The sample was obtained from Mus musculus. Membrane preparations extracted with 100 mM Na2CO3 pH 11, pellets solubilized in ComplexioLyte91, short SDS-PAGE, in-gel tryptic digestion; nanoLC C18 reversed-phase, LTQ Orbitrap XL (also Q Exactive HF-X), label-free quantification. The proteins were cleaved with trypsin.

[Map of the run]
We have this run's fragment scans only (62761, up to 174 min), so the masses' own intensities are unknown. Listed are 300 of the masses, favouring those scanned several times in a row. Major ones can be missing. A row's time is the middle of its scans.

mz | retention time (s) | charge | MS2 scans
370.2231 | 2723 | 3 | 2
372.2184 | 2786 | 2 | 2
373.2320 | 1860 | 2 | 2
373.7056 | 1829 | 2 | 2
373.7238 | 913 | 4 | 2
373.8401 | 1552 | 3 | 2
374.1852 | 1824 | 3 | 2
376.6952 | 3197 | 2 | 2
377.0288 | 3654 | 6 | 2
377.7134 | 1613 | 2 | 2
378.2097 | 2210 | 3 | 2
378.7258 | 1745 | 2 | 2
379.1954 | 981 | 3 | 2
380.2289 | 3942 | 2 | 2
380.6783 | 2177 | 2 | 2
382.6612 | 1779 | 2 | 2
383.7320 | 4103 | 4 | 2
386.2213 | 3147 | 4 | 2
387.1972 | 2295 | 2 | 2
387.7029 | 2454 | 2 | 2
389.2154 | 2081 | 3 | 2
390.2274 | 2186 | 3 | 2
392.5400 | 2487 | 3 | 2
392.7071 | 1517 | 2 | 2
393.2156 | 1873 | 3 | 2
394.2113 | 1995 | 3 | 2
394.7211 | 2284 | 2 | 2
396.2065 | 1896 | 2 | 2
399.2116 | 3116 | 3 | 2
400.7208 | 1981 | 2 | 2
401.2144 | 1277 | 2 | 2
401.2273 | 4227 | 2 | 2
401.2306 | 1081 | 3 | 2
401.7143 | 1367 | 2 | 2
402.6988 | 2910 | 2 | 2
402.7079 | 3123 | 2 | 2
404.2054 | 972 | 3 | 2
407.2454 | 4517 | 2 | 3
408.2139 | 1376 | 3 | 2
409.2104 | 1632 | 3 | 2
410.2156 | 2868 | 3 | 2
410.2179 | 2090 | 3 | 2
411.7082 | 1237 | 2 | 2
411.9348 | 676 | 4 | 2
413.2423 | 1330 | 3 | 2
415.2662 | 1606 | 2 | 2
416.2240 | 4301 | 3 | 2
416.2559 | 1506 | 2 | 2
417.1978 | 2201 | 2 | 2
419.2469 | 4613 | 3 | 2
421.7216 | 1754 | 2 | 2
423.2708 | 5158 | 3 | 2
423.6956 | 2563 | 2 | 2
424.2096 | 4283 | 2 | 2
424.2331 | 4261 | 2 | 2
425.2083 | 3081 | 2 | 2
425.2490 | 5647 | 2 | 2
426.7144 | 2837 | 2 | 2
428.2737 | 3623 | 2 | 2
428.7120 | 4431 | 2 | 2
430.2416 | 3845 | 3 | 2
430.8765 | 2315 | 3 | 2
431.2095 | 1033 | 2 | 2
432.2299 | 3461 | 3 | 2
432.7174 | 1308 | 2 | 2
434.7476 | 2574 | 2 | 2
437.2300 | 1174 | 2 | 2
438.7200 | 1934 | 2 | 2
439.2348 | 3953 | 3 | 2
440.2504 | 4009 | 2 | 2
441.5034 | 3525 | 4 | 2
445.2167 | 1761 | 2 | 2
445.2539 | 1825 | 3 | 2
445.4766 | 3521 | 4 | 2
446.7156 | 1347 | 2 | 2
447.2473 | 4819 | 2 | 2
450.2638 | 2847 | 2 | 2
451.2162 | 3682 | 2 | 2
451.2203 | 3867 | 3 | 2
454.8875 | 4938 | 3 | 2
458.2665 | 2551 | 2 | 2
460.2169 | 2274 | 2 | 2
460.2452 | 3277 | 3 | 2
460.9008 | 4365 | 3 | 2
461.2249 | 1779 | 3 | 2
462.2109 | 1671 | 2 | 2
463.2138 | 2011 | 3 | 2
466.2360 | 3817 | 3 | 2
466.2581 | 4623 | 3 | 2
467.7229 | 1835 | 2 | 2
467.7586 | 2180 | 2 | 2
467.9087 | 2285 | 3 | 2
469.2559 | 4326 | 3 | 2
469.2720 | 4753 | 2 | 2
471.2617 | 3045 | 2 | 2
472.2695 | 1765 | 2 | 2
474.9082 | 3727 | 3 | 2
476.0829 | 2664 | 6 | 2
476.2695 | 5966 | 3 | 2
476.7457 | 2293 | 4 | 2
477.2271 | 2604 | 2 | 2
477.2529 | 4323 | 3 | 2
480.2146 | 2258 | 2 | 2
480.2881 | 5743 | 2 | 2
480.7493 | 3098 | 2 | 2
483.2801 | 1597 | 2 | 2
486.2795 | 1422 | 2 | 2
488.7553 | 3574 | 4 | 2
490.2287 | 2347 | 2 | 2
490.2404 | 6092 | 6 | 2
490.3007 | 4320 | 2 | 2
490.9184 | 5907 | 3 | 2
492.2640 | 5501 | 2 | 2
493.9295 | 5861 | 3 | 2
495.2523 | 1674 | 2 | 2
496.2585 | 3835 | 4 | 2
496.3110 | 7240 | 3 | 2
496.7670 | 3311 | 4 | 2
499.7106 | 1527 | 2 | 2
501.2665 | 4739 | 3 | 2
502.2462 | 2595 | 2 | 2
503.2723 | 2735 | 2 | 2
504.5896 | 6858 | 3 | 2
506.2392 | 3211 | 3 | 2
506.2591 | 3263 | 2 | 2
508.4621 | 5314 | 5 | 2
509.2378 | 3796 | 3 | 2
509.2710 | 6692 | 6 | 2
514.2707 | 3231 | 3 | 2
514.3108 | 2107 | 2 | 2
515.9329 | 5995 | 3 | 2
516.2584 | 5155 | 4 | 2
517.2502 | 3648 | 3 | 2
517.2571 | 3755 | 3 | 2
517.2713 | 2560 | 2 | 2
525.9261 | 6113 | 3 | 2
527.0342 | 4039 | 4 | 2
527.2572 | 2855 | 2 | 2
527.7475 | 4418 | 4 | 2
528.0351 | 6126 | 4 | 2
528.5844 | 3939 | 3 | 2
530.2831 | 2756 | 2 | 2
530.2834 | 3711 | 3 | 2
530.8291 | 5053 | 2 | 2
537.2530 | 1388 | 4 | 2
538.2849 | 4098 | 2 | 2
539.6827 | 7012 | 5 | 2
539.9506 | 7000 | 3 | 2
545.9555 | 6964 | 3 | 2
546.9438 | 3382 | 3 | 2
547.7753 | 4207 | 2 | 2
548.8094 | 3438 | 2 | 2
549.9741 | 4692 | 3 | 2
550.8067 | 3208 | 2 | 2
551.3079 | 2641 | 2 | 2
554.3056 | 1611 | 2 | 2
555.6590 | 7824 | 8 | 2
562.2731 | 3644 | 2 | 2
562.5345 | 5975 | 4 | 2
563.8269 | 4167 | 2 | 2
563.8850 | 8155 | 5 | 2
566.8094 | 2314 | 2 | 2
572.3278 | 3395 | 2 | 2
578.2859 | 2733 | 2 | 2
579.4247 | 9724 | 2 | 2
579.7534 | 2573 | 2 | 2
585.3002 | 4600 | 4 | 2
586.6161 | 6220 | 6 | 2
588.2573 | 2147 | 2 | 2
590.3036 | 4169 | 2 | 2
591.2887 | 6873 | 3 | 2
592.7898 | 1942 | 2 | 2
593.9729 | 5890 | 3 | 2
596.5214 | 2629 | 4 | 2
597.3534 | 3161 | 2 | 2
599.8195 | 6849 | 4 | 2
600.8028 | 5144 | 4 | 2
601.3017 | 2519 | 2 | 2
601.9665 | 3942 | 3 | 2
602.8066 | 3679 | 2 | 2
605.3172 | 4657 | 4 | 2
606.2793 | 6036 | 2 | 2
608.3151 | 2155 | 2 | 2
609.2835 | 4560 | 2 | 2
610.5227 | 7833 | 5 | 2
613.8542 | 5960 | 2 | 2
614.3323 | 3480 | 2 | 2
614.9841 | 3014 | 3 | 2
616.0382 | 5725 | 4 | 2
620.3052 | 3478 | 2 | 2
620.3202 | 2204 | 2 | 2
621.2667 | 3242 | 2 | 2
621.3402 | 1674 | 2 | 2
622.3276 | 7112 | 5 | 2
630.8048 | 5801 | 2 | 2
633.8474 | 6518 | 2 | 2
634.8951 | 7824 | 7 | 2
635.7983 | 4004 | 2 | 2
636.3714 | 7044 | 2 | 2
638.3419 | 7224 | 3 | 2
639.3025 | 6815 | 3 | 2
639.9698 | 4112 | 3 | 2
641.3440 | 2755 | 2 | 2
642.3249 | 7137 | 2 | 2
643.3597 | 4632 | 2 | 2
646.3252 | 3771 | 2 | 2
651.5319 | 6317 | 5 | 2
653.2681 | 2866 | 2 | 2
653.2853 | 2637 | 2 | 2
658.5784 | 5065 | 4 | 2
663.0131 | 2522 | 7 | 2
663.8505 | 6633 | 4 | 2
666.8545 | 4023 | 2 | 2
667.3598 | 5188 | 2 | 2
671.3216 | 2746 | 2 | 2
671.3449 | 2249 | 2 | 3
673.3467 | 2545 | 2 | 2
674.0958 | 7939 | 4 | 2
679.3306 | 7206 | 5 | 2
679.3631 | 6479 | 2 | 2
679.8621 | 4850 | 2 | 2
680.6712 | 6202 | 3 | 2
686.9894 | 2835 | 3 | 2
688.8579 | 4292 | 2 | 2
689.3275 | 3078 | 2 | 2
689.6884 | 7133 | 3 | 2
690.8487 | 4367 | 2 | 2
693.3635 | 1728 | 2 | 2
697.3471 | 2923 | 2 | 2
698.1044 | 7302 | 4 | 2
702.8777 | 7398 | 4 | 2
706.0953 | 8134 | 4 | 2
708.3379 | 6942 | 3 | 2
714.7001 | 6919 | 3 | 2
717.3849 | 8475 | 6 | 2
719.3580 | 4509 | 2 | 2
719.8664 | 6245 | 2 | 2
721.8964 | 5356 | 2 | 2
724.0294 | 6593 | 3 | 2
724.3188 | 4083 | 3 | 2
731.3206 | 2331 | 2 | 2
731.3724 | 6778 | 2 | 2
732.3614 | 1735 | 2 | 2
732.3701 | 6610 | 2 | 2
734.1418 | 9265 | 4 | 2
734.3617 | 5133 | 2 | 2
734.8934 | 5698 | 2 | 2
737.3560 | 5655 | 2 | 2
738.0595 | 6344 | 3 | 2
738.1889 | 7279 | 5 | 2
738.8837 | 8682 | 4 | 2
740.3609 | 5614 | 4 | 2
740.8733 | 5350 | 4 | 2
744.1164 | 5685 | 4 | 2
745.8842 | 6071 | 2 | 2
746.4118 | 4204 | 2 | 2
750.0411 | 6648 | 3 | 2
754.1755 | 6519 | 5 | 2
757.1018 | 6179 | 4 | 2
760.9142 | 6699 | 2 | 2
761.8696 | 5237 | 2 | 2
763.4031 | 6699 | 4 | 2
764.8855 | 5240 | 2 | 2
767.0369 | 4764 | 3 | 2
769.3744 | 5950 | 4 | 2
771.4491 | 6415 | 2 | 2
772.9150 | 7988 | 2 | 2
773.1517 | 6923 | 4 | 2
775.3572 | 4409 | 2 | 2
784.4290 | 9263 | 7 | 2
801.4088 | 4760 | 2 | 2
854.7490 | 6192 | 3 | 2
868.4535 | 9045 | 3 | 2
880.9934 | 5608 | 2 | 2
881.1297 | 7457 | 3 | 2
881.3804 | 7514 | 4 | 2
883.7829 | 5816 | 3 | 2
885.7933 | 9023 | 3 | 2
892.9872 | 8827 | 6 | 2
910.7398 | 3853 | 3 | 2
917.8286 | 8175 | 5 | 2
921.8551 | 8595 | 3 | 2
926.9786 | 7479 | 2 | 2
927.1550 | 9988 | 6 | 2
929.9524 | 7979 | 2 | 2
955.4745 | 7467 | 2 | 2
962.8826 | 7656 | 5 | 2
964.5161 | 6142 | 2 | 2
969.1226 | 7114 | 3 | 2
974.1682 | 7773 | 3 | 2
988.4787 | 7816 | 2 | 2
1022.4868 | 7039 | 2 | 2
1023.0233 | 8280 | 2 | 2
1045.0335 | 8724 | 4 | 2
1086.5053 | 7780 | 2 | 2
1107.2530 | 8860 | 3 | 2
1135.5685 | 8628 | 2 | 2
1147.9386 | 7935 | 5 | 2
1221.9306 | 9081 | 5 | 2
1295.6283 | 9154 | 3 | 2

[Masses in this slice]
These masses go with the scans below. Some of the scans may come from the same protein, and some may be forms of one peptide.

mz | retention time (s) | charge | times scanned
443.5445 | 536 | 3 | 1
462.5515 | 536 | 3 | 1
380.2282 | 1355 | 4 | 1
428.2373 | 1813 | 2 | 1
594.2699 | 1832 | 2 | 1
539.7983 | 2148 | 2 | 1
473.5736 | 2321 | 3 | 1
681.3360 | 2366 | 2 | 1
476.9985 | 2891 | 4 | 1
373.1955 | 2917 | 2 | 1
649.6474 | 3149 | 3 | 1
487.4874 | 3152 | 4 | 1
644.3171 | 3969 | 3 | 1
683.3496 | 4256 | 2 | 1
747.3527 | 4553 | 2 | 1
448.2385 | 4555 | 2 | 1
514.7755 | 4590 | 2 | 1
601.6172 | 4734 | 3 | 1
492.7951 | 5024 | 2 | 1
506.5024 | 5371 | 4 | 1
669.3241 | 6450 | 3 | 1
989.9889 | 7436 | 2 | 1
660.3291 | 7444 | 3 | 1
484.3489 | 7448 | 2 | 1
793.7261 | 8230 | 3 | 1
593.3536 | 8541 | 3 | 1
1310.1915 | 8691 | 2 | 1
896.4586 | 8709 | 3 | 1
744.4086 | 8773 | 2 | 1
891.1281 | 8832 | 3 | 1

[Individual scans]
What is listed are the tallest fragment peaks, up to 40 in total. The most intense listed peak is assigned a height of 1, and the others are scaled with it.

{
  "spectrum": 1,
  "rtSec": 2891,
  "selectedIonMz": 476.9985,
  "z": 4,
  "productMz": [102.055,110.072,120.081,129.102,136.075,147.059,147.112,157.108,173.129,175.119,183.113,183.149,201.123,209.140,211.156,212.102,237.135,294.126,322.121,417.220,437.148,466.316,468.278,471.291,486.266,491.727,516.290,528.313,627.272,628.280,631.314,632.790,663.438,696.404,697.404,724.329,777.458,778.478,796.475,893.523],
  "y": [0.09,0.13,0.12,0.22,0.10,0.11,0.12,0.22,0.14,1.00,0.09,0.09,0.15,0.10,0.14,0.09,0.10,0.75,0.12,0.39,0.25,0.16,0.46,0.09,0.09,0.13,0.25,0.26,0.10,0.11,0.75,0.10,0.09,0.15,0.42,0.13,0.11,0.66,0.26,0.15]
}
ID: HVTEQEKPEEGLGPNIK
Confidence: strong
Annotation:
| m/z | ion |
|---|---|
| 102.055 | imm E |
| 110.072 | imm H |
| 129.102 | y1-H2O |
| 147.112 | y1 |
| 209.140 | a2 |
| 237.135 | b2 |
| 471.291 | y4 |
| 528.313 | y5 |
| 632.790 | b11 2+ |
| 724.329 | b6 |
Looks chimeric with: RVPIPVDR, 2+, precursor 476.29. Ions: y1 175.119, b4 466.316, y4 486.266, y6 696.404, b7 777.458

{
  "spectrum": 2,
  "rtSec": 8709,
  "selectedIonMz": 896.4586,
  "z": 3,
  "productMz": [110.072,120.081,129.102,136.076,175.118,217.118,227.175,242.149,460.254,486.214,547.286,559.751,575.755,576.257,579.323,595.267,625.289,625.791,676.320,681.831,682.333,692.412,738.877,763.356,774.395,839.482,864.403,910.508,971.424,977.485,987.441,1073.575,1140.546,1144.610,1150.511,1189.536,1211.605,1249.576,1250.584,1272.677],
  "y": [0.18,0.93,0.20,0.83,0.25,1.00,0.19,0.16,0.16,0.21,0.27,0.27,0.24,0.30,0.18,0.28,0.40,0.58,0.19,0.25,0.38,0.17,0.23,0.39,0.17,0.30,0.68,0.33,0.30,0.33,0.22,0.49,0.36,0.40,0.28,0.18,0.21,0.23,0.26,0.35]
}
ID: TSEHM[Oxidation]AAAGVFALLQAYAFLQYLR
Confidence: strong
Annotation:
| m/z | ion |
|---|---|
| 110.072 | imm H |
| 120.081 | imm F |
| 136.076 | imm Y |
| 175.118 | y1 |
| 227.175 | int(LL) |
| 242.149 | int(LQ) |
| 460.254 | int(AFLQ) |
| 486.214 | b10 2+ |
| 559.751 | b11 2+ |
| 579.323 | y4 |
| 595.267 | b12 2+ |
| 692.412 | y5 |
| 839.482 | y6 |
| 910.508 | y7 |
| 971.424 | b10 |
| 1073.575 | y8 |
| 1144.610 | y9 |
| 1189.536 | b12 |
| 1272.677 | y10 |

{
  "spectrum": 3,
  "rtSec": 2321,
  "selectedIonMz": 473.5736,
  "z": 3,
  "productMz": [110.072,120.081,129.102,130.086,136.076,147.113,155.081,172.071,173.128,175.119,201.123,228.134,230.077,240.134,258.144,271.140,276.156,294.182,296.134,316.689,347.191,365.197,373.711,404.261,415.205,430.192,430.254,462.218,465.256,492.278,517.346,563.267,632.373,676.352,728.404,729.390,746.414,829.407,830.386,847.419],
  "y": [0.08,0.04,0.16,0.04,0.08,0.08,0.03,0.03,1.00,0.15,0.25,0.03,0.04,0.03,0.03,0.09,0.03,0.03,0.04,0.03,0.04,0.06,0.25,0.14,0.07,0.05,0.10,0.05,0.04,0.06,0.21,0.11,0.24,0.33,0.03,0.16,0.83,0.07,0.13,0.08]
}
ID: HGTPQKYDPTFK
Confidence: strong
Annotation:
| m/z | ion |
|---|---|
| 110.072 | imm H |
| 120.081 | imm F |
| 129.102 | y1-H2O |
| 130.086 | y1-NH3 |
| 136.076 | imm Y |
| 147.113 | y1 |
| 294.182 | y2 |
| 296.134 | b3 |
| 492.278 | y4 |
| 563.267 | b10 2+ |
Looks chimeric with: SLNDITKR, 2+, precursor 473.77. Ions: y1 175.119, b2 201.123, y3 404.261, b4 430.192, y4 517.346, y5 632.373, y6 746.414

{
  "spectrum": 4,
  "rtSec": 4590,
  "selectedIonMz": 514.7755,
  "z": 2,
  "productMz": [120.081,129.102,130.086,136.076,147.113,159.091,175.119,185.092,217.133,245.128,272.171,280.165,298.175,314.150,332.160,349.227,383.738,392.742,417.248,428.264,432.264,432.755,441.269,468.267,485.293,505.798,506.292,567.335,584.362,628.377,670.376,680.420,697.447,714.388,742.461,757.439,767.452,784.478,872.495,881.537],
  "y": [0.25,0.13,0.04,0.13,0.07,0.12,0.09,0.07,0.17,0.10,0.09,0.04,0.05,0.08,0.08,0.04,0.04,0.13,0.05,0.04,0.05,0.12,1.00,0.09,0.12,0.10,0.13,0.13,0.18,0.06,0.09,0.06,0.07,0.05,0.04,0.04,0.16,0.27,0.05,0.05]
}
ID: ATWPLSPEK
Confidence: strong
Annotation:
| m/z | ion |
|---|---|
| 129.102 | y1-H2O |
| 130.086 | y1-NH3 |
| 147.113 | y1 |
| 159.091 | imm W |
| 670.376 | y6 |

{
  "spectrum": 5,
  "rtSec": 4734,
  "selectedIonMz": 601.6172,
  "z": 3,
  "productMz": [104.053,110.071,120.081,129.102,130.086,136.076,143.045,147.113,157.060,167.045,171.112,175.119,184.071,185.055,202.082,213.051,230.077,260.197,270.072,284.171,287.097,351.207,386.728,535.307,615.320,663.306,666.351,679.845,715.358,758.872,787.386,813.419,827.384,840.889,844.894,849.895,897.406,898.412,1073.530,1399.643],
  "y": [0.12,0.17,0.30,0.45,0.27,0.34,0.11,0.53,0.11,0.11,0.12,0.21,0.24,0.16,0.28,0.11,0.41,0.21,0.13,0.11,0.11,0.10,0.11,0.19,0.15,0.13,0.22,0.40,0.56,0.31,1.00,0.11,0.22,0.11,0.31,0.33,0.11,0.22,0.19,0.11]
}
ID: NDGSAERPYFMSSTLK
Confidence: very strong
Annotation:
| m/z | ion |
|---|---|
| 104.053 | imm M |
| 120.081 | imm F |
| 129.102 | y1-H2O |
| 130.086 | y1-NH3 |
| 136.076 | imm Y |
| 147.113 | y1 |
| 202.082 | a2 |
| 213.051 | b2-NH3 |
| 230.077 | b2 |
| 260.197 | y2 |
| 270.072 | b3-NH3 |
| 287.097 | b3 |
| 535.307 | y5 |
| 615.320 | y10 2+ |
| 666.351 | y6 |
| 679.845 | y11 2+ |
| 715.358 | y12 2+ |
| 758.872 | y13 2+ |
| 787.386 | y14 2+ |
| 813.419 | y7 |
| 844.894 | y15 2+ |
| 1073.530 | y9 |

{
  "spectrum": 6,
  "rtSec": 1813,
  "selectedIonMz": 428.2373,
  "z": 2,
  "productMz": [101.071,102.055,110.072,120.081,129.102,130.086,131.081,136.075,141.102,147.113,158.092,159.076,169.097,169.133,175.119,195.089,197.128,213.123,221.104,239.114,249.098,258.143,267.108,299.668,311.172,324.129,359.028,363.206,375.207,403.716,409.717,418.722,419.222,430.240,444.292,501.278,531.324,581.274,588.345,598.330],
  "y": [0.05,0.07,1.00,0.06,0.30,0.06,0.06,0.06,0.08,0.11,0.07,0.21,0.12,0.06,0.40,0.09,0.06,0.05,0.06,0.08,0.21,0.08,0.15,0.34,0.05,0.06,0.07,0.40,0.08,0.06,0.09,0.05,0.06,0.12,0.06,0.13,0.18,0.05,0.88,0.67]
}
ID: SAVPASPAR
Confidence: very strong
Annotation:
| m/z | ion |
|---|---|
| 131.081 | a2 |
| 158.092 | y1-NH3 |
| 159.076 | b2 |
| 175.119 | y1 |
| 258.143 | b3 |
| 299.668 | y6 2+ |
| 430.240 | y4 |
| 501.278 | y5 |
| 598.330 | y6 |

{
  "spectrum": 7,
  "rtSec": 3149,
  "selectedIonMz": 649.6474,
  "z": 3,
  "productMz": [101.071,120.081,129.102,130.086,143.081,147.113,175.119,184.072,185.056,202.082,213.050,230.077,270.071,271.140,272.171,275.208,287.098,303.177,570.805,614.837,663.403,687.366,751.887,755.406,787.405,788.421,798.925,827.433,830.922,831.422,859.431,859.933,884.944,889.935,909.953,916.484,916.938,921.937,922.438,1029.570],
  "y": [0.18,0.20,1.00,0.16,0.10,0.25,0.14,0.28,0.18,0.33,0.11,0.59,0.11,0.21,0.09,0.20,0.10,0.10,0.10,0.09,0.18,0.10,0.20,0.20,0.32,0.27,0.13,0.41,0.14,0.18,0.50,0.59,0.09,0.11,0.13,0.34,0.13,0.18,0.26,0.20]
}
Against scan 5, this peptide measures about 144.09 Da heavier. Shared peaks include scan 5's b2, b3 and y1. Shifted by that mass, divided by the ion's charge: that scan's y10 2+ to 687.366 (y11 2+ here), y11 2+ to 751.887 (y12 2+ here), y12 2+ to 787.405 (y13 2+ here), y13 2+ to 830.922 (y14 2+ here), y14 2+ to 859.431 (y15 2+ here).
ID: NDGSAERPYFM[Oxidation]SSTLKK
Confidence: very strong
Annotation:
| m/z | ion |
|---|---|
| 120.081 | imm F |
| 129.102 | y1-H2O |
| 130.086 | y1-NH3 |
| 147.113 | y1 |
| 202.082 | a2 |
| 213.050 | b2-NH3 |
| 230.077 | b2 |
| 270.071 | b3-NH3 |
| 275.208 | y2 |
| 287.098 | b3 |
| 663.403 | y6 |
| 687.366 | y11 2+ |
| 751.887 | y12 2+ |
| 755.406 | y13-CH4SO 2+ |
| 787.405 | y13 2+ |
| 798.925 | y14-CH4SO 2+ |
| 827.433 | y15-CH4SO 2+ |
| 830.922 | y14 2+ |
| 831.422 | y14 2+ isotope |
| 859.431 | y15 2+ |
| 859.933 | y15 2+ isotope |
| 884.944 | y16-CH4SO 2+ |
| 916.938 | y16 2+ |

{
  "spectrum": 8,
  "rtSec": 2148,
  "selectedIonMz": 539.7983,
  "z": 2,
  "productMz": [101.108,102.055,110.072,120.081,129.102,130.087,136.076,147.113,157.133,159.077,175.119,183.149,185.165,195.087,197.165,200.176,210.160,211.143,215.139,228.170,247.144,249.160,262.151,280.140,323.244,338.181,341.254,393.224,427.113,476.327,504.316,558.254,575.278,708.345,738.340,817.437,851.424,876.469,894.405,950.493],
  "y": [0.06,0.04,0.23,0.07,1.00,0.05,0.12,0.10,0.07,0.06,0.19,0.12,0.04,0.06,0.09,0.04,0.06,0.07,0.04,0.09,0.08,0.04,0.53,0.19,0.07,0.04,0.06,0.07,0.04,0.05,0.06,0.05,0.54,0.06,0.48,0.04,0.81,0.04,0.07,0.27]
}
ID: KVIYPTDSR
Confidence: very strong
Annotation:
| m/z | ion |
|---|---|
| 101.108 | a1 |
| 136.076 | imm Y |
| 175.119 | y1 |
| 200.176 | a2 |
| 210.160 | b2-H2O |
| 211.143 | b2-NH3 |
| 228.170 | b2 |
| 262.151 | y2 |
| 323.244 | b3-H2O |
| 341.254 | b3 |
| 504.316 | b4 |
| 558.254 | y5-NH3 |
| 575.278 | y5 |
| 738.340 | y6 |
| 817.437 | b7 |
| 851.424 | y7 |
| 950.493 | y8 |

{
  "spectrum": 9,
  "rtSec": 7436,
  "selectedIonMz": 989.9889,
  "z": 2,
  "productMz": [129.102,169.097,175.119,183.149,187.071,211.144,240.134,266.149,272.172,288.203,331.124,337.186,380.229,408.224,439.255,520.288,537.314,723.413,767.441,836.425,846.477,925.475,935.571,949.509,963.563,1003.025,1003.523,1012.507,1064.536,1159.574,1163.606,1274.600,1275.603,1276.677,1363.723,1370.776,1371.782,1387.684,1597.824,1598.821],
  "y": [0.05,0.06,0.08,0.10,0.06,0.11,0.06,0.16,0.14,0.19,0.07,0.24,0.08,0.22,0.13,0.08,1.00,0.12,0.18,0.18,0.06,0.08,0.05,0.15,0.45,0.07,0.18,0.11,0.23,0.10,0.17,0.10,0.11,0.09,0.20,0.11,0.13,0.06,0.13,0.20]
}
ID: GEAGSDVSLVDLGFQTDLR
Confidence: very strong
Annotation:
| m/z | ion |
|---|---|
| 175.119 | y1 |
| 187.071 | b2 |
| 288.203 | y2 |
| 331.124 | int(AGSD) |
| 836.425 | y7 |
| 949.509 | y8 |
| 1064.536 | y9 |
| 1163.606 | y10 |
| 1276.677 | y11 |
| 1363.723 | y12 |
Looks chimeric with: KPAAGLSAAPVPPAAAPLLDFSSDSVPPAPR, 3+, precursor 989.87. Ions: y2 272.172, y5 537.314, y7 723.413, b9 767.441, y9 925.475, b11 963.563, y10 1012.507, y11 1159.574, y12 1274.600, b16 1370.776, y13 1387.684, y15 1597.824

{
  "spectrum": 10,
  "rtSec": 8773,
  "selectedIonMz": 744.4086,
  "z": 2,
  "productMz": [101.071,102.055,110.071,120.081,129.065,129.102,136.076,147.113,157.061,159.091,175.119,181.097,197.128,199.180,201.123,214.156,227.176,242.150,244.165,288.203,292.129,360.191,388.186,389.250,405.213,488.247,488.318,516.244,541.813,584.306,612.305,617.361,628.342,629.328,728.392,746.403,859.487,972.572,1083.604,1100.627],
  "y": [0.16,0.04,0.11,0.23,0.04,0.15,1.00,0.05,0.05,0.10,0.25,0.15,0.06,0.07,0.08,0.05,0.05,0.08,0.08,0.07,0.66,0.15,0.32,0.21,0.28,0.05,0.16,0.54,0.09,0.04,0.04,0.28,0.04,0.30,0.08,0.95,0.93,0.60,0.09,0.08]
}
ID: [Gln->pyro-Glu]-QLYQLIEEVTLR
Confidence: very strong
Annotation:
| m/z | ion |
|---|---|
| 101.071 | imm Q |
| 102.055 | imm E |
| 136.076 | imm Y |
| 175.119 | y1 |
| 197.128 | a2 |
| 199.180 | int(LI-CO) |
| 201.123 | int(VT) |
| 214.156 | int(QL-CO) |
| 227.176 | int(LI) |
| 242.150 | int(QL) |
| 288.203 | y2 |
| 292.129 | int(YQ) |
| 360.191 | a3 |
| 388.186 | b3 |
| 389.250 | y3 |
| 405.213 | int(LYQ) |
| 488.247 | a4 |
| 488.318 | y4 |
| 516.244 | b4 |
| 541.813 | y9-H2O 2+ |
| 612.305 | b5-NH3 |
| 617.361 | y5 |
| 629.328 | b5 |
| 728.392 | y6-H2O |
| 746.403 | y6 |
| 859.487 | y7 |
| 972.572 | y8 |
| 1083.604 | y9-NH3 |
| 1100.627 | y9 |

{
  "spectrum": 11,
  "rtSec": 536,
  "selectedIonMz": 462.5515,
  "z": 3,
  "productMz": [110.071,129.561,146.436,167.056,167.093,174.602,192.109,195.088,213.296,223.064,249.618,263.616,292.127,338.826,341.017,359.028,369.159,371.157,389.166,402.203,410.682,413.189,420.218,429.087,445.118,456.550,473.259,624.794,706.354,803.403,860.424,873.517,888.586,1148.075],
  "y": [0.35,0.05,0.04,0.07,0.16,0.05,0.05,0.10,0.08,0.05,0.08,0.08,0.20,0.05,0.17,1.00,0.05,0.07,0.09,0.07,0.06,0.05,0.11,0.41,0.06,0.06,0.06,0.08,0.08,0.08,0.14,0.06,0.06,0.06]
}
ID: HGH[Carbamidomethyl]HGPGTQSASR
Confidence: moderate
Competing matches: H[Carbamidomethyl]GHHGPGTQSASR - very weak
Annotation (first sequence):
| m/z | ion |
|---|---|
| 110.071 | imm H |
| 167.093 | a2 |
| 195.088 | b2 |
| 263.616 | b4 2+ |
| 292.127 | b5 2+ |
| 369.159 | b7 2+ |
| 371.157 | b3-H2O |
| 389.166 | b3 |
| 402.203 | y8 2+ |
| 410.682 | b8-H2O 2+ |
| 420.218 | y4 |
| 456.550 | p-H2O 3+ |
| 624.794 | y12 2+ |
| 706.354 | y7 |
| 803.403 | y8 |
| 860.424 | y9 |

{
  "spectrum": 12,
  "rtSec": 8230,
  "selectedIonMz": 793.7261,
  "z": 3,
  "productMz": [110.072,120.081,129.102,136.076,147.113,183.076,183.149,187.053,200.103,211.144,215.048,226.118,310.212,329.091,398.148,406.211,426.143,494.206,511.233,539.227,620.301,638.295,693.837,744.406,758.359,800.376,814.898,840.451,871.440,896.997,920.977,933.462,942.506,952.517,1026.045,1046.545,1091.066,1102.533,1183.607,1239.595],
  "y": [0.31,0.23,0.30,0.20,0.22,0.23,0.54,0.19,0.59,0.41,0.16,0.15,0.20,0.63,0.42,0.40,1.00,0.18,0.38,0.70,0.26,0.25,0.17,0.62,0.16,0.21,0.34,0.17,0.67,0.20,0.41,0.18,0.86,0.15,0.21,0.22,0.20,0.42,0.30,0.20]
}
ID: C[Pyro-carbamidomethyl]ANPLVLLEFHC[Carbamidomethyl]PTPQIC[Carbamidomethyl]VK
Confidence: moderate
Annotation:
| m/z | ion |
|---|---|
| 110.072 | imm H |
| 120.081 | imm F |
| 129.102 | y1-H2O |
| 147.113 | y1 |
| 183.149 | int(PL-CO) |
| 187.053 | a2 |
| 211.144 | int(PL) |
| 215.048 | b2 |
| 226.118 | int(PQ) |
| 310.212 | int(PLV) |
| 329.091 | b3 |
| 398.148 | a4 |
| 406.211 | y3 |
| 426.143 | b4 |
| 511.233 | a5 |
| 539.227 | b5 |
| 620.301 | y10 2+ |
| 638.295 | b6 |
| 693.837 | y11 2+ |
| 744.406 | y6 |
| 758.359 | y12 2+ |
| 814.898 | y13 2+ |
| 871.440 | y14 2+ |
| 920.977 | y15 2+ |
| 942.506 | y8 |
| 1026.045 | y17 2+ |
| 1102.533 | y9 |
| 1239.595 | y10 |

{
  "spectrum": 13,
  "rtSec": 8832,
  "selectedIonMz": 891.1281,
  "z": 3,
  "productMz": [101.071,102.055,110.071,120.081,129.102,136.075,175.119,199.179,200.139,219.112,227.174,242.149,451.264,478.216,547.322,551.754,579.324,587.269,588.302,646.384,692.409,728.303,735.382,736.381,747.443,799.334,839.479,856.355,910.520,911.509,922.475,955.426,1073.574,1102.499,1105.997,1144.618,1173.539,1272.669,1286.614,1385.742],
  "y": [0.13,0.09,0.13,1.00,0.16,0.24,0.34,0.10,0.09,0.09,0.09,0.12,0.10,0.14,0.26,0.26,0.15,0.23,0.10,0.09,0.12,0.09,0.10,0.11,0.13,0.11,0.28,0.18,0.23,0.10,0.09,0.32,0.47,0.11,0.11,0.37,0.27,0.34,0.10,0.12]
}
Against scan 2, this peptide measures about 15.99 Da lighter. The peaks in common include scan 2's y1, y4, y5, y6, y7, y8, y9 and y10. Shifted by that mass, divided by the ion's charge: that scan's b10 to 955.426, b10 2+ to 478.216, b11 2+ to 551.754, b12 to 1173.539, b12 2+ to 587.269.
ID: TSEHMAAAGVFALLQAYAFLQYLR
Confidence: very strong
Annotation:
| m/z | ion |
|---|---|
| 101.071 | imm Q |
| 102.055 | imm E |
| 110.071 | imm H |
| 120.081 | imm F |
| 136.075 | imm Y |
| 175.119 | y1 |
| 199.179 | int(LL-CO) |
| 219.112 | int(FA) |
| 227.174 | int(LL) |
| 242.149 | int(LQ) |
| 451.264 | y3 |
| 478.216 | b10 2+ |
| 551.754 | b11 2+ |
| 579.324 | y4 |
| 587.269 | b12 2+ |
| 692.409 | y5 |
| 728.303 | b7 |
| 799.334 | b8 |
| 839.479 | y6 |
| 856.355 | b9 |
| 910.520 | y7 |
| 955.426 | b10 |
| 1073.574 | y8 |
| 1102.499 | b11 |
| 1144.618 | y9 |
| 1173.539 | b12 |
| 1272.669 | y10 |
| 1286.614 | b13 |
| 1385.742 | y11 |

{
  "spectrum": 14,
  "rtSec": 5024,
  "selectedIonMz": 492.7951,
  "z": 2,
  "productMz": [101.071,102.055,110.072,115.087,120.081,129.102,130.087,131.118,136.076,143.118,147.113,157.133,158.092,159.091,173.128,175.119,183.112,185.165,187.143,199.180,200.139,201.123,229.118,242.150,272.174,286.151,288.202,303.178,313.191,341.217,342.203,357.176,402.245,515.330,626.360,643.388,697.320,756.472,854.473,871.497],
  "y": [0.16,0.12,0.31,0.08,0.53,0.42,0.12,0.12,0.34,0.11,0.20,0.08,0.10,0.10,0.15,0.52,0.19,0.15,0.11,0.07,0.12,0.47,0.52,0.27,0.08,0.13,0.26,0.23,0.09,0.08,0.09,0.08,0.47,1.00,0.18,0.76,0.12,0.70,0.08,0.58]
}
ID: LDLQLVQR
Confidence: very strong
Annotation:
| m/z | ion |
|---|---|
| 101.071 | imm Q |
| 158.092 | y1-NH3 |
| 175.119 | y1 |
| 201.123 | a2 |
| 229.118 | b2 |
| 242.150 | int(LQ) |
| 286.151 | y2-NH3 |
| 303.178 | y2 |
| 341.217 | int(QLV) |
| 342.203 | b3 |
| 357.176 | int(DLQ) |
| 402.245 | y3 |
| 515.330 | y4 |
| 626.360 | y5-NH3 |
| 643.388 | y5 |
| 756.472 | y6 |
| 854.473 | y7-NH3 |
| 871.497 | y7 |

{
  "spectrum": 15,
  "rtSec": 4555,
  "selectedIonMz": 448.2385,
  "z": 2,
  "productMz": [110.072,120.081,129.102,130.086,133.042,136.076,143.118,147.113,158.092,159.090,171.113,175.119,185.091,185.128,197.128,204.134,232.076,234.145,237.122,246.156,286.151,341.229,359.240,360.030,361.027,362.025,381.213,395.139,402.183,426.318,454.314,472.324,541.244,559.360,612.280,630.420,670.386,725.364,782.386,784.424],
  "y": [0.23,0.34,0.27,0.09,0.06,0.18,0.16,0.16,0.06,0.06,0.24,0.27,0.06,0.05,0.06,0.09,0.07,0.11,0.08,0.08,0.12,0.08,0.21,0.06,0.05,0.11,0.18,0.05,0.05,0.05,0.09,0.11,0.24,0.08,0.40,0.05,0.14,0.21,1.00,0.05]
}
ID: IGLAC[Carbamidomethyl]FSK
Confidence: very strong
Annotation:
| m/z | ion |
|---|---|
| 120.081 | imm F |
| 129.102 | y1-H2O |
| 130.086 | y1-NH3 |
| 133.042 | imm C(cam) |
| 143.118 | a2 |
| 147.113 | y1 |
| 171.113 | b2 |
| 185.128 | int(LA) |
| 232.076 | int(AC[Carbamidomethyl]) |
| 234.145 | y2 |
| 381.213 | y3 |
| 395.139 | int(C[Carbamidomethyl]FS) |
| 402.183 | int(GLAC[Carbamidomethyl]) |
| 541.244 | y4 |
| 612.280 | y5 |
| 725.364 | y6 |
| 782.386 | y7 |

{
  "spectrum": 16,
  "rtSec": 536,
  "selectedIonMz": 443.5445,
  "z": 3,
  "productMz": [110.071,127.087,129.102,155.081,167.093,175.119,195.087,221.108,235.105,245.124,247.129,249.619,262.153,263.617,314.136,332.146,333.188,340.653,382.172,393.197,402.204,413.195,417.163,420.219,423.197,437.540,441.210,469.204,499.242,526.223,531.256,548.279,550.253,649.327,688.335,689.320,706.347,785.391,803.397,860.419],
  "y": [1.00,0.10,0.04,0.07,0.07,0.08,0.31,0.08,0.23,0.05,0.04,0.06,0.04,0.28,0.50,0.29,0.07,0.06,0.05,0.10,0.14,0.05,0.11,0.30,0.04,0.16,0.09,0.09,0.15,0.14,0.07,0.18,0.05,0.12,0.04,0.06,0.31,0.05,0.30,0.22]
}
ID: HGHHGPGTQSASR
Confidence: very strong
Annotation:
| m/z | ion |
|---|---|
| 110.071 | imm H |
| 127.087 | int(GP-CO) |
| 155.081 | int(GP) |
| 167.093 | a2 |
| 175.119 | y1 |
| 195.087 | b2 |
| 235.105 | b4 2+ |
| 245.124 | y2-NH3 |
| 262.153 | y2 |
| 263.617 | b5 2+ |
| 314.136 | b3-H2O |
| 332.146 | b3 |
| 333.188 | y3 |
| 340.653 | b7 2+ |
| 382.172 | b8-H2O 2+ |
| 393.197 | y8-H2O 2+ |
| 402.204 | y8 2+ |
| 420.219 | y4 |
| 437.540 | p-H2O 3+ |
| 441.210 | a4 |
| 469.204 | b4 |
| 499.242 | y10 2+ |
| 526.223 | b5 |
| 531.256 | y5-NH3 |
| 548.279 | y5 |
| 649.327 | y6 |
| 688.335 | y7-H2O |
| 689.320 | y7-NH3 |
| 706.347 | y7 |
| 785.391 | y8-H2O |
| 803.397 | y8 |
| 860.419 | y9 |

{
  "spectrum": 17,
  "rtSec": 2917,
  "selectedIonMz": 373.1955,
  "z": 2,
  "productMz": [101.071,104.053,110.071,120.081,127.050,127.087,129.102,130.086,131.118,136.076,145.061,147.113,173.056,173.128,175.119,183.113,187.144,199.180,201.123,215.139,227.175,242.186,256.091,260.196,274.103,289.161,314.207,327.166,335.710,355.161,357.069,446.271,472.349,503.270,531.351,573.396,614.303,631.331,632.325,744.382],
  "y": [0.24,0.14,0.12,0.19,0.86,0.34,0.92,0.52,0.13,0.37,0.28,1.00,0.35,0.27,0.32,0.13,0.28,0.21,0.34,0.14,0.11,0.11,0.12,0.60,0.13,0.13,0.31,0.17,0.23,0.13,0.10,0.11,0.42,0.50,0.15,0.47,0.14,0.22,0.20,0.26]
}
ID: [Acetyl]-ADAASLR
Confidence: strong
Annotation:
| m/z | ion |
|---|---|
| 175.119 | y1 |
| 446.271 | y4 |
| 632.325 | y6 |

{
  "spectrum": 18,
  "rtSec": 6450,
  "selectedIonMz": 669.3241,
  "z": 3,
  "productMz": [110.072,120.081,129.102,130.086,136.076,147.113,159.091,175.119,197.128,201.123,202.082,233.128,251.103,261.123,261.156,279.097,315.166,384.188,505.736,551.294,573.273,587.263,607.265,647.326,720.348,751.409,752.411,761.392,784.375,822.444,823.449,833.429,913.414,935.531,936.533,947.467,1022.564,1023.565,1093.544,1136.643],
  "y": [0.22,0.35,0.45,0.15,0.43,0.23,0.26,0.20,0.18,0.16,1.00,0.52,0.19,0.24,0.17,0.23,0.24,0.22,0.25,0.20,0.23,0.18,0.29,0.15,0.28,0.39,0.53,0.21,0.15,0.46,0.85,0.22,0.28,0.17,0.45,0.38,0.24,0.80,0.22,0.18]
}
ID: [Gln->pyro-Glu]-QLVEGHHEPYLLC[Carbamidomethyl]WNK
Confidence: very strong
Annotation:
| m/z | ion |
|---|---|
| 110.072 | imm H |
| 129.102 | y1-H2O |
| 130.086 | y1-NH3 |
| 136.076 | imm Y |
| 147.113 | y1 |
| 159.091 | imm W |
| 197.128 | a2 |
| 261.156 | y2 |
| 505.736 | b9 2+ |
| 587.263 | b10 2+ |
| 607.265 | y4 |
| 647.326 | b6 |
| 720.348 | y5 |
| 784.375 | b7 |
| 833.429 | y6 |
| 913.414 | b8 |
| 1093.544 | y8 |

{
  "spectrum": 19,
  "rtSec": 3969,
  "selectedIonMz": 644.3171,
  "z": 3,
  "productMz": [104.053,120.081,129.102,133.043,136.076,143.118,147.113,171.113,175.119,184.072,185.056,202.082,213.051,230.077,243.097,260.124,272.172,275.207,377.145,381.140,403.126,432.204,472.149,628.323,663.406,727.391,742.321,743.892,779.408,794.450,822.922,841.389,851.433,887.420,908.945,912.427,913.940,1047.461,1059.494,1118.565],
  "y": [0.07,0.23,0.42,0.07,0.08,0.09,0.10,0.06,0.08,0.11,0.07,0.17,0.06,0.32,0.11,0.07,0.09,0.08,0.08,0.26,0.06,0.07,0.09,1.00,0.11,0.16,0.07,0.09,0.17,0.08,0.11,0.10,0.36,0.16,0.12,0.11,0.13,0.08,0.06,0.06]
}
Relative to scan 7, this peptide measures about 15.99 Da lighter. Recurring here: scan 7's b2, y1, y2 and y6. Moved by the same mass, divided by the ion's charge: that scan's y12 2+ to 743.892, y13 2+ to 779.408, y14 2+ to 822.922, y15 2+ to 851.433, y16 2+ to 908.945.
ID: NDGSAERPYFMSSTLKK
Confidence: very strong
Annotation:
| m/z | ion |
|---|---|
| 104.053 | imm M |
| 120.081 | imm F |
| 129.102 | y1-H2O |
| 136.076 | imm Y |
| 147.113 | y1 |
| 202.082 | a2 |
| 213.051 | b2-NH3 |
| 230.077 | b2 |
| 275.207 | y2 |
| 663.406 | y6 |
| 743.892 | y12 2+ |
| 779.408 | y13 2+ |
| 794.450 | y7 |
| 822.922 | y14 2+ |
| 851.433 | y15 2+ |
| 908.945 | y16 2+ |
Looks chimeric with: NDFAVESYESK, 2+, precursor 644.79. Ions: b3 377.145, y6 742.321, y7 841.389, y8 912.427, y9 1059.494

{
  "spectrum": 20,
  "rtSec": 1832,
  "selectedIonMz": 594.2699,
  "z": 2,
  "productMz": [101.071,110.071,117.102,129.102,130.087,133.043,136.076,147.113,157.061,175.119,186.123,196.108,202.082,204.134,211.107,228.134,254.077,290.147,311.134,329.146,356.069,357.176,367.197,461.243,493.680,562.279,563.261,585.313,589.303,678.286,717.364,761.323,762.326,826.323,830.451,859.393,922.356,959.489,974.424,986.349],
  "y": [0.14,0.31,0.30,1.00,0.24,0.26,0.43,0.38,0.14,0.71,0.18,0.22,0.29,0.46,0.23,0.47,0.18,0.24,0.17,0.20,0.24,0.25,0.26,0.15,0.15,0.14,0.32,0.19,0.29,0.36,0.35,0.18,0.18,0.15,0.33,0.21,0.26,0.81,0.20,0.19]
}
ID: [Formyl]-GKDSQNYYGK
Confidence: strong
Annotation:
| m/z | ion |
|---|---|
| 101.071 | imm Q |
| 129.102 | y1-H2O |
| 130.087 | y1-NH3 |
| 136.076 | imm Y |
| 147.113 | y1 |
| 186.123 | a2 |
| 196.108 | b2-H2O |
| 204.134 | y2 |
| 311.134 | b3-H2O |
| 329.146 | b3 |
| 367.197 | y3 |
| 859.393 | y7 |
| 974.424 | y8 |

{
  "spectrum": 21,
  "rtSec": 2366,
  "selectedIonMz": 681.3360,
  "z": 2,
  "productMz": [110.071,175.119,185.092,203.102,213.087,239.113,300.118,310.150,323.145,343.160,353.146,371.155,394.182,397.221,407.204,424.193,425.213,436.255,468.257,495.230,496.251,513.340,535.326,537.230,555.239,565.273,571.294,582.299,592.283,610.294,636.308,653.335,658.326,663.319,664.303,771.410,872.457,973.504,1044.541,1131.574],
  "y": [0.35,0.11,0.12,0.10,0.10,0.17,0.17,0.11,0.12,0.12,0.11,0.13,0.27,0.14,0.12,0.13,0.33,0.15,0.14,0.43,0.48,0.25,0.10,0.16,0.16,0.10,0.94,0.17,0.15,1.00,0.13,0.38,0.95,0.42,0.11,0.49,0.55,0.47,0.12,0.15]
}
ID: ETSATTLSPGAGNR
Confidence: very strong
Annotation:
| m/z | ion |
|---|---|
| 175.119 | y1 |
| 185.092 | int(SP) |
| 203.102 | a2 |
| 213.087 | b2-H2O |
| 300.118 | b3-H2O |
| 371.155 | b4-H2O |
| 571.294 | y6 |
| 658.326 | y7 |
| 771.410 | y8 |
| 872.457 | y9 |
| 973.504 | y10 |
| 1044.541 | y11 |
| 1131.574 | y12 |

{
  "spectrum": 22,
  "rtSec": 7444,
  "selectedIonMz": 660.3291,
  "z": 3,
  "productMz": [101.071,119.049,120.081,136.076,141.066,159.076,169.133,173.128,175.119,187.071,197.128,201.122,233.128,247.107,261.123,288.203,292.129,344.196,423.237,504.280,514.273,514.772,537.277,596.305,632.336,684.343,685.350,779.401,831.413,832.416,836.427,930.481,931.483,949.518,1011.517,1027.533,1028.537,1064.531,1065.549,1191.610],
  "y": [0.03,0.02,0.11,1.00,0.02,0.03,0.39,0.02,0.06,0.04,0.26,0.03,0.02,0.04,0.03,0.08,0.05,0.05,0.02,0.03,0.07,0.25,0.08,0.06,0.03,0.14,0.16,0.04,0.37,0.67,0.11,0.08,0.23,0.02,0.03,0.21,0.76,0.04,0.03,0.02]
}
Same neutral mass as scan 9, in a different charge state and at about the same time. The peaks in common include scan 9's b2, y1, y2, y7, y8 and y9.
ID: GEAGSDVSLVDLGFQTDLR
Confidence: strong
Annotation:
| m/z | ion |
|---|---|
| 101.071 | imm Q |
| 120.081 | imm F |
| 159.076 | a2 |
| 175.119 | y1 |
| 187.071 | b2 |
| 288.203 | y2 |
| 504.280 | y4 |
| 632.336 | y5 |
| 779.401 | y6 |
| 836.427 | y7 |
| 949.518 | y8 |
| 1064.531 | y9 |
Looks chimeric with: GAYPVFFNFTR, 2+, precursor 659.83. Ions: b3 292.129, y3 423.237, y4 537.277, y5 684.343, y6 831.413, y7 930.481, y8 1027.533

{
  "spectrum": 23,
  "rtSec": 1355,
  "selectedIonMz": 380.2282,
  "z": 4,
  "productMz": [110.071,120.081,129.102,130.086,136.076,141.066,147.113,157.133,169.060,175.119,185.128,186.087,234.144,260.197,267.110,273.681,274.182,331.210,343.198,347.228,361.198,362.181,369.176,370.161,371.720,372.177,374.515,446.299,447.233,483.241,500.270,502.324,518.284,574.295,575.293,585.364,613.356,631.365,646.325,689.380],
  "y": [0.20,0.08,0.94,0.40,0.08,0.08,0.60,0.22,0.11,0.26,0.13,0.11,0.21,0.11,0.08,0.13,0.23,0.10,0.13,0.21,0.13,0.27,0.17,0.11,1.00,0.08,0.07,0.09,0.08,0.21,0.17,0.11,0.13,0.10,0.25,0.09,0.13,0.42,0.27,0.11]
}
ID: unidentified

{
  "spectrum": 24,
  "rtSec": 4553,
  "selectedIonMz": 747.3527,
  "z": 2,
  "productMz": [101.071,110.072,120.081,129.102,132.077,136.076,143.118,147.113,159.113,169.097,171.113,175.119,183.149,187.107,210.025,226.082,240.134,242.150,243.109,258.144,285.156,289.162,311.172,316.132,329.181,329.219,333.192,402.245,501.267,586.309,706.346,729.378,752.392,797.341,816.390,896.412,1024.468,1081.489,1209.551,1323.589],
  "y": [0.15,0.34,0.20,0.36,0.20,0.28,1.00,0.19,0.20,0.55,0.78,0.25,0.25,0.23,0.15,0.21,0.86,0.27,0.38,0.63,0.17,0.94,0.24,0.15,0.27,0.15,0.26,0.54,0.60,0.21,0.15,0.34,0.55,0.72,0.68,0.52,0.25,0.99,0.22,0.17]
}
ID: not identified

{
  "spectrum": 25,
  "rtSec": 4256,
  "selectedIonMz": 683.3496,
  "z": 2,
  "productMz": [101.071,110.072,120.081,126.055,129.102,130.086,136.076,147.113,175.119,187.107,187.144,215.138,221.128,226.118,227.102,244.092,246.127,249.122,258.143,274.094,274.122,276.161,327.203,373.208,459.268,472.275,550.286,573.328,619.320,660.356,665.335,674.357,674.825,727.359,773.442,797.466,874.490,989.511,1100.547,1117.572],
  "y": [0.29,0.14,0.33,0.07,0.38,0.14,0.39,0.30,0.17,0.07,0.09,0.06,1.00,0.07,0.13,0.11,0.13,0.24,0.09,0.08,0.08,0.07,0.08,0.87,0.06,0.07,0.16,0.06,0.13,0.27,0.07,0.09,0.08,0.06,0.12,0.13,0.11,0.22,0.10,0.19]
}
ID: TFQDTISTVPEK
Confidence: very strong
Annotation:
| m/z | ion |
|---|---|
| 101.071 | imm Q |
| 120.081 | imm F |
| 129.102 | y1-H2O |
| 130.086 | y1-NH3 |
| 147.113 | y1 |
| 187.144 | int(TI-CO) |
| 215.138 | int(TI) |
| 221.128 | a2 |
| 227.102 | int(PE) |
| 244.092 | int(QD) |
| 249.122 | b2 |
| 258.143 | y2-H2O |
| 373.208 | y3 |
| 472.275 | y4 |
| 550.286 | y10-H2O 2+ |
| 573.328 | y5 |
| 660.356 | y6 |
| 674.825 | p-NH3 2+ |
| 773.442 | y7 |
| 874.490 | y8 |
| 989.511 | y9 |
| 1100.547 | y10-NH3 |
| 1117.572 | y10 |

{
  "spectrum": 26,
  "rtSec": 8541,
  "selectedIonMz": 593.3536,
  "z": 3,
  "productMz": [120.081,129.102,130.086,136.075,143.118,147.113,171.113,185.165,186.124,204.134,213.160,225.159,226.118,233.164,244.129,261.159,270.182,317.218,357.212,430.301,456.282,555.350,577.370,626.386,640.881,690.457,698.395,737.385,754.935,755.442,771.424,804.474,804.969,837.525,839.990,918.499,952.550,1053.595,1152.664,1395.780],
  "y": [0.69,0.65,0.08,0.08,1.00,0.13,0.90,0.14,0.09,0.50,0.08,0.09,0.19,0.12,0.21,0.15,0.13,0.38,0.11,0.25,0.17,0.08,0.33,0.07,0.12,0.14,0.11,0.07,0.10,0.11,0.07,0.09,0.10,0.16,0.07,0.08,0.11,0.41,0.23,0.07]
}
ID: VAVLDKVTDFLFLLGK
Confidence: very strong
Annotation:
| m/z | ion |
|---|---|
| 120.081 | imm F |
| 129.102 | y1-H2O |
| 130.086 | y1-NH3 |
| 143.118 | a2 |
| 147.113 | y1 |
| 171.113 | b2 |
| 185.165 | int(VL-CO) |
| 186.124 | y2-H2O |
| 204.134 | y2 |
| 213.160 | int(VL) |
| 233.164 | int(FL-CO) |
| 244.129 | int(DK) |
| 261.159 | int(FL) |
| 270.182 | b3 |
| 317.218 | y3 |
| 357.212 | int(LDK) |
| 430.301 | y4 |
| 456.282 | int(VLDK) |
| 577.370 | y5 |
| 626.386 | b6 |
| 640.881 | y11 2+ |
| 690.457 | y6 |
| 698.395 | y12 2+ |
| 754.935 | y13 2+ |
| 755.442 | y13 2+ isotope |
| 804.474 | y14 2+ |
| 804.969 | y14 2+ isotope |
| 837.525 | y7 |
| 839.990 | y15 2+ |
| 952.550 | y8 |
| 1053.595 | y9 |
| 1152.664 | y10 |
| 1395.780 | y12 |

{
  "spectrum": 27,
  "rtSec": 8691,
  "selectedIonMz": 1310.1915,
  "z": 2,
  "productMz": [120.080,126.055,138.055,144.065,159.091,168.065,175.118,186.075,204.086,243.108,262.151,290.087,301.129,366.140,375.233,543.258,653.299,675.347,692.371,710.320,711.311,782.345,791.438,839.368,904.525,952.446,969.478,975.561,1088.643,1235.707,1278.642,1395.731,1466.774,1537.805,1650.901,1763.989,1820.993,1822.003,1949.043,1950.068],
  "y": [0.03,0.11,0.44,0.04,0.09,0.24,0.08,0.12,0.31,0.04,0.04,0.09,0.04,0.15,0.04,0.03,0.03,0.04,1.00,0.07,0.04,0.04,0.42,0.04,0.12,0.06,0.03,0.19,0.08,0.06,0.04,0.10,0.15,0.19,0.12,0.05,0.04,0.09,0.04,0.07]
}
ID: ELWNQGAGLLAAC[Carbamidomethyl]FIAIVPGYISR
Confidence: very strong
Annotation:
| m/z | ion |
|---|---|
| 120.080 | imm F |
| 159.091 | imm W |
| 175.118 | y1 |
| 243.108 | int(NQ) |
| 262.151 | y2 |
| 301.129 | int(WN) |
| 375.233 | y3 |
| 543.258 | b4 |
| 653.299 | b5-H2O |
| 675.347 | y6-NH3 |
| 692.371 | y6 |
| 710.320 | b6-H2O |
| 711.311 | b6-NH3 |
| 782.345 | b7-NH3 |
| 791.438 | y7 |
| 839.368 | b8-NH3 |
| 904.525 | y8 |
| 952.446 | b9-NH3 |
| 969.478 | b9 |
| 975.561 | y9 |
| 1088.643 | y10 |
| 1235.707 | y11 |
| 1395.731 | y12 |
| 1466.774 | y13 |
| 1537.805 | y14 |
| 1650.901 | y15 |
| 1763.989 | y16 |
| 1820.993 | y17 |
| 1822.003 | y17 isotope |
| 1949.043 | y19 |

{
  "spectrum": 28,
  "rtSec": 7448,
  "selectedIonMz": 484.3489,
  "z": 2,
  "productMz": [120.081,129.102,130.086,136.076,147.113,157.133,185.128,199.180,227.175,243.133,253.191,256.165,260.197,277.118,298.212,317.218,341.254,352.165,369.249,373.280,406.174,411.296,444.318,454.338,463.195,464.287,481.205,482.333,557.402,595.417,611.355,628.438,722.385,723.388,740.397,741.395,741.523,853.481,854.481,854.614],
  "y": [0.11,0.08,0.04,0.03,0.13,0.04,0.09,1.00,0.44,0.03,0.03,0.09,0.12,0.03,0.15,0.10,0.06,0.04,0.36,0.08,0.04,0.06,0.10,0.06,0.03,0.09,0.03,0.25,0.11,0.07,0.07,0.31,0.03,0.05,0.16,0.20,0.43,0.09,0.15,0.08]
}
ID: ILIAIALIK
Confidence: very strong
Annotation:
| m/z | ion |
|---|---|
| 129.102 | y1-H2O |
| 130.086 | y1-NH3 |
| 147.113 | y1 |
| 157.133 | int(IA-CO) |
| 185.128 | int(IA) |
| 199.180 | a2 |
| 227.175 | b2 |
| 256.165 | int(AIA) |
| 260.197 | y2 |
| 298.212 | int(LIA) |
| 369.249 | int(IAIA) |
| 373.280 | y3 |
| 411.296 | b4 |
| 444.318 | y4 |
| 557.402 | y5 |
| 595.417 | b6 |
| 628.438 | y6 |
| 741.523 | y7 |
| 854.614 | y8 |
Looks chimeric with: ILEFFGLK, 2+, precursor 483.79. Ions: y3 317.218, y4 464.287, y5 611.355, y6 740.397, y7 853.481

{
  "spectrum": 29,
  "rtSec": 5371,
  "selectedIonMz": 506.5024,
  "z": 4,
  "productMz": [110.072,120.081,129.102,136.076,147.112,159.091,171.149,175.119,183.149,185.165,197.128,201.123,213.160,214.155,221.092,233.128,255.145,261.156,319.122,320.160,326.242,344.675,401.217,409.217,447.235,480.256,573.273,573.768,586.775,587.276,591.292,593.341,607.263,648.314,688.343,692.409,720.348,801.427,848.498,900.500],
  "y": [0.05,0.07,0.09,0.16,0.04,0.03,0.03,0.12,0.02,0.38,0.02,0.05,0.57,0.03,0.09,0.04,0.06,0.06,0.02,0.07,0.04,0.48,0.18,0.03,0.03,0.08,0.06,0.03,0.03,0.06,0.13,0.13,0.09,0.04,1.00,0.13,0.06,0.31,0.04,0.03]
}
Relative to scan 18, the neutral mass is about 17.03 Da heavier. Shared peaks include that scan's y1, y2, y4 and y5.
ID: QLVEGHHEPYLLC[Carbamidomethyl]WNK
Confidence: strong
Annotation:
| m/z | ion |
|---|---|
| 110.072 | imm H |
| 129.102 | y1-H2O |
| 136.076 | imm Y |
| 147.112 | y1 |
| 159.091 | imm W |
| 214.155 | a2 |
| 261.156 | y2 |
| 447.235 | y3 |
| 586.775 | b10-H2O 2+ |
| 607.263 | y4 |
| 720.348 | y5 |
Looks chimeric with: YGVVIASFR, 2+, precursor 506.28. Ions: y1 175.119, b2 221.092, b3 320.160, y3 409.217, y4 480.256, y5 593.341, y6 692.409, y8 848.498

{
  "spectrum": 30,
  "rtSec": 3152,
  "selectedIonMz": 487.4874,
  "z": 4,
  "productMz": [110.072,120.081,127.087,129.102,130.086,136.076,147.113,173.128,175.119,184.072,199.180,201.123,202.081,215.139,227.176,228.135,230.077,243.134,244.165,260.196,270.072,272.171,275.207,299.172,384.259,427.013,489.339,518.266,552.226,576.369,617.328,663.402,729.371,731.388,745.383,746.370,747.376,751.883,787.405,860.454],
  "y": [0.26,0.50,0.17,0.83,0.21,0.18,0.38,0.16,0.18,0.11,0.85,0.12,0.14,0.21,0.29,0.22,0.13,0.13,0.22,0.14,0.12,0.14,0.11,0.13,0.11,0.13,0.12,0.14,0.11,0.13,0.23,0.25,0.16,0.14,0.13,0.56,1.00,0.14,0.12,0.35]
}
Same neutral mass as scan 7, in a different charge state and at about the same time. The peaks in common include scan 7's b2, y1, y2, y6, y12 2+ and y13 2+.
ID: NDGSAERPYFM[Oxidation]SSTLKK
Confidence: very strong
Annotation:
| m/z | ion |
|---|---|
| 120.081 | imm F |
| 129.102 | y1-H2O |
| 130.086 | y1-NH3 |
| 136.076 | imm Y |
| 147.113 | y1 |
| 202.081 | a2 |
| 230.077 | b2 |
| 270.072 | b3-NH3 |
| 275.207 | y2 |
| 489.339 | y4 |
| 576.369 | y5 |
| 663.402 | y6 |
| 751.883 | y12 2+ |
| 787.405 | y13 2+ |

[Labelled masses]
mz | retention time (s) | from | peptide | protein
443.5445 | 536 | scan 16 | HGHHGPGTQSASR | a variant or close relative of Stt3b
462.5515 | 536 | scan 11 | HGH[Carbamidomethyl]HGPGTQSASR (uncertain) | a variant or close relative of Stt3b, if the peptide is right
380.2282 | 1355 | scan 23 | unknown | -
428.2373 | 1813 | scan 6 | SAVPASPAR | Dmac1
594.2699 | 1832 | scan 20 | [Formyl]-GKDSQNYYGK | Slc44a2
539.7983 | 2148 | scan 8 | KVIYPTDSR | Slc44a2
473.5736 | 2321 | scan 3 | HGTPQKYDPTFK | Slc44a2
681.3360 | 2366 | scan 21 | ETSATTLSPGAGNR | Tex264
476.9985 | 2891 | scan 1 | HVTEQEKPEEGLGPNIK | Stt3b
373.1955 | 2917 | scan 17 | [Acetyl]-ADAASLR | Rusf1
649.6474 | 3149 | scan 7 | NDGSAERPYFM[Oxidation]SSTLKK | Slc44a2
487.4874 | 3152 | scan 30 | NDGSAERPYFM[Oxidation]SSTLKK | Slc44a2
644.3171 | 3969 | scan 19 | NDGSAERPYFMSSTLKK | Slc44a2
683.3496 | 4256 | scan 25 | TFQDTISTVPEK | Tnfsf10
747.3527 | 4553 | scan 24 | unknown | -
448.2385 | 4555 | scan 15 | IGLAC[Carbamidomethyl]FSK | Tnfsf10
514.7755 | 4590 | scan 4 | ATWPLSPEK | Rusf1
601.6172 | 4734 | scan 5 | NDGSAERPYFMSSTLK | Slc44a2
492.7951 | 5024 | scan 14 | LDLQLVQR | Abcd4
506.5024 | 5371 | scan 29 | QLVEGHHEPYLLC[Carbamidomethyl]WNK | Rusf1
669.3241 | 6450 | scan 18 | [Gln->pyro-Glu]-QLVEGHHEPYLLC[Carbamidomethyl]WNK | Rusf1
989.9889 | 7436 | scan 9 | GEAGSDVSLVDLGFQTDLR | Slc44a2
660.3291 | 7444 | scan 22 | GEAGSDVSLVDLGFQTDLR | Slc44a2
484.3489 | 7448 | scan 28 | ILIAIALIK | Slc44a2
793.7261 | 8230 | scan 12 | C[Pyro-carbamidomethyl]ANPLVLLEFHC[Carbamidomethyl]PTPQIC[Carbamidomethyl]VK (uncertain) | Slc44a2, if the peptide is right
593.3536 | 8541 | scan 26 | VAVLDKVTDFLFLLGK | Slc44a2
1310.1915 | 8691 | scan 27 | ELWNQGAGLLAAC[Carbamidomethyl]FIAIVPGYISR | Stt3b
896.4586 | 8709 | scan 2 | TSEHM[Oxidation]AAAGVFALLQAYAFLQYLR | Stt3b
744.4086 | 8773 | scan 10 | [Gln->pyro-Glu]-QLYQLIEEVTLR | Tnfsf10
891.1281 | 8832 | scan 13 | TSEHMAAAGVFALLQAYAFLQYLR | Stt3b

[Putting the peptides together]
- Scans 1, 2, 13, 16 and 27: 4 peptides of Dolichyl-diphosphooligosaccharide--protein glycosyltransferase subunit STT3B (Stt3b, Q3TDQ1) or of its close relatives. Scan 11 may belong here too.
- Scans 3, 5, 7, 8, 9, 19, 20, 22, 26, 28 and 30: 8 peptides of Choline transporter-like protein 2 (Slc44a2, Q8BY89). These scans cover residues 2-23, 62-70, 288-306, 340-348, 591-606 and 678-694 of its 706 residues. Scan 12 may belong here too.
- Scans 4, 17, 18 and 29: 3 peptides of RUS family member 1 (Rusf1, Q91W34). These scans cover residues 2-8, 343-358 and 455-463 of its 466 residues.
- Scans 10, 15 and 25: 3 peptides of Tumor necrosis factor ligand superfamily member 10 (Tnfsf10, P50592). These scans cover residues 56-63 and 87-110 of its 291 residues.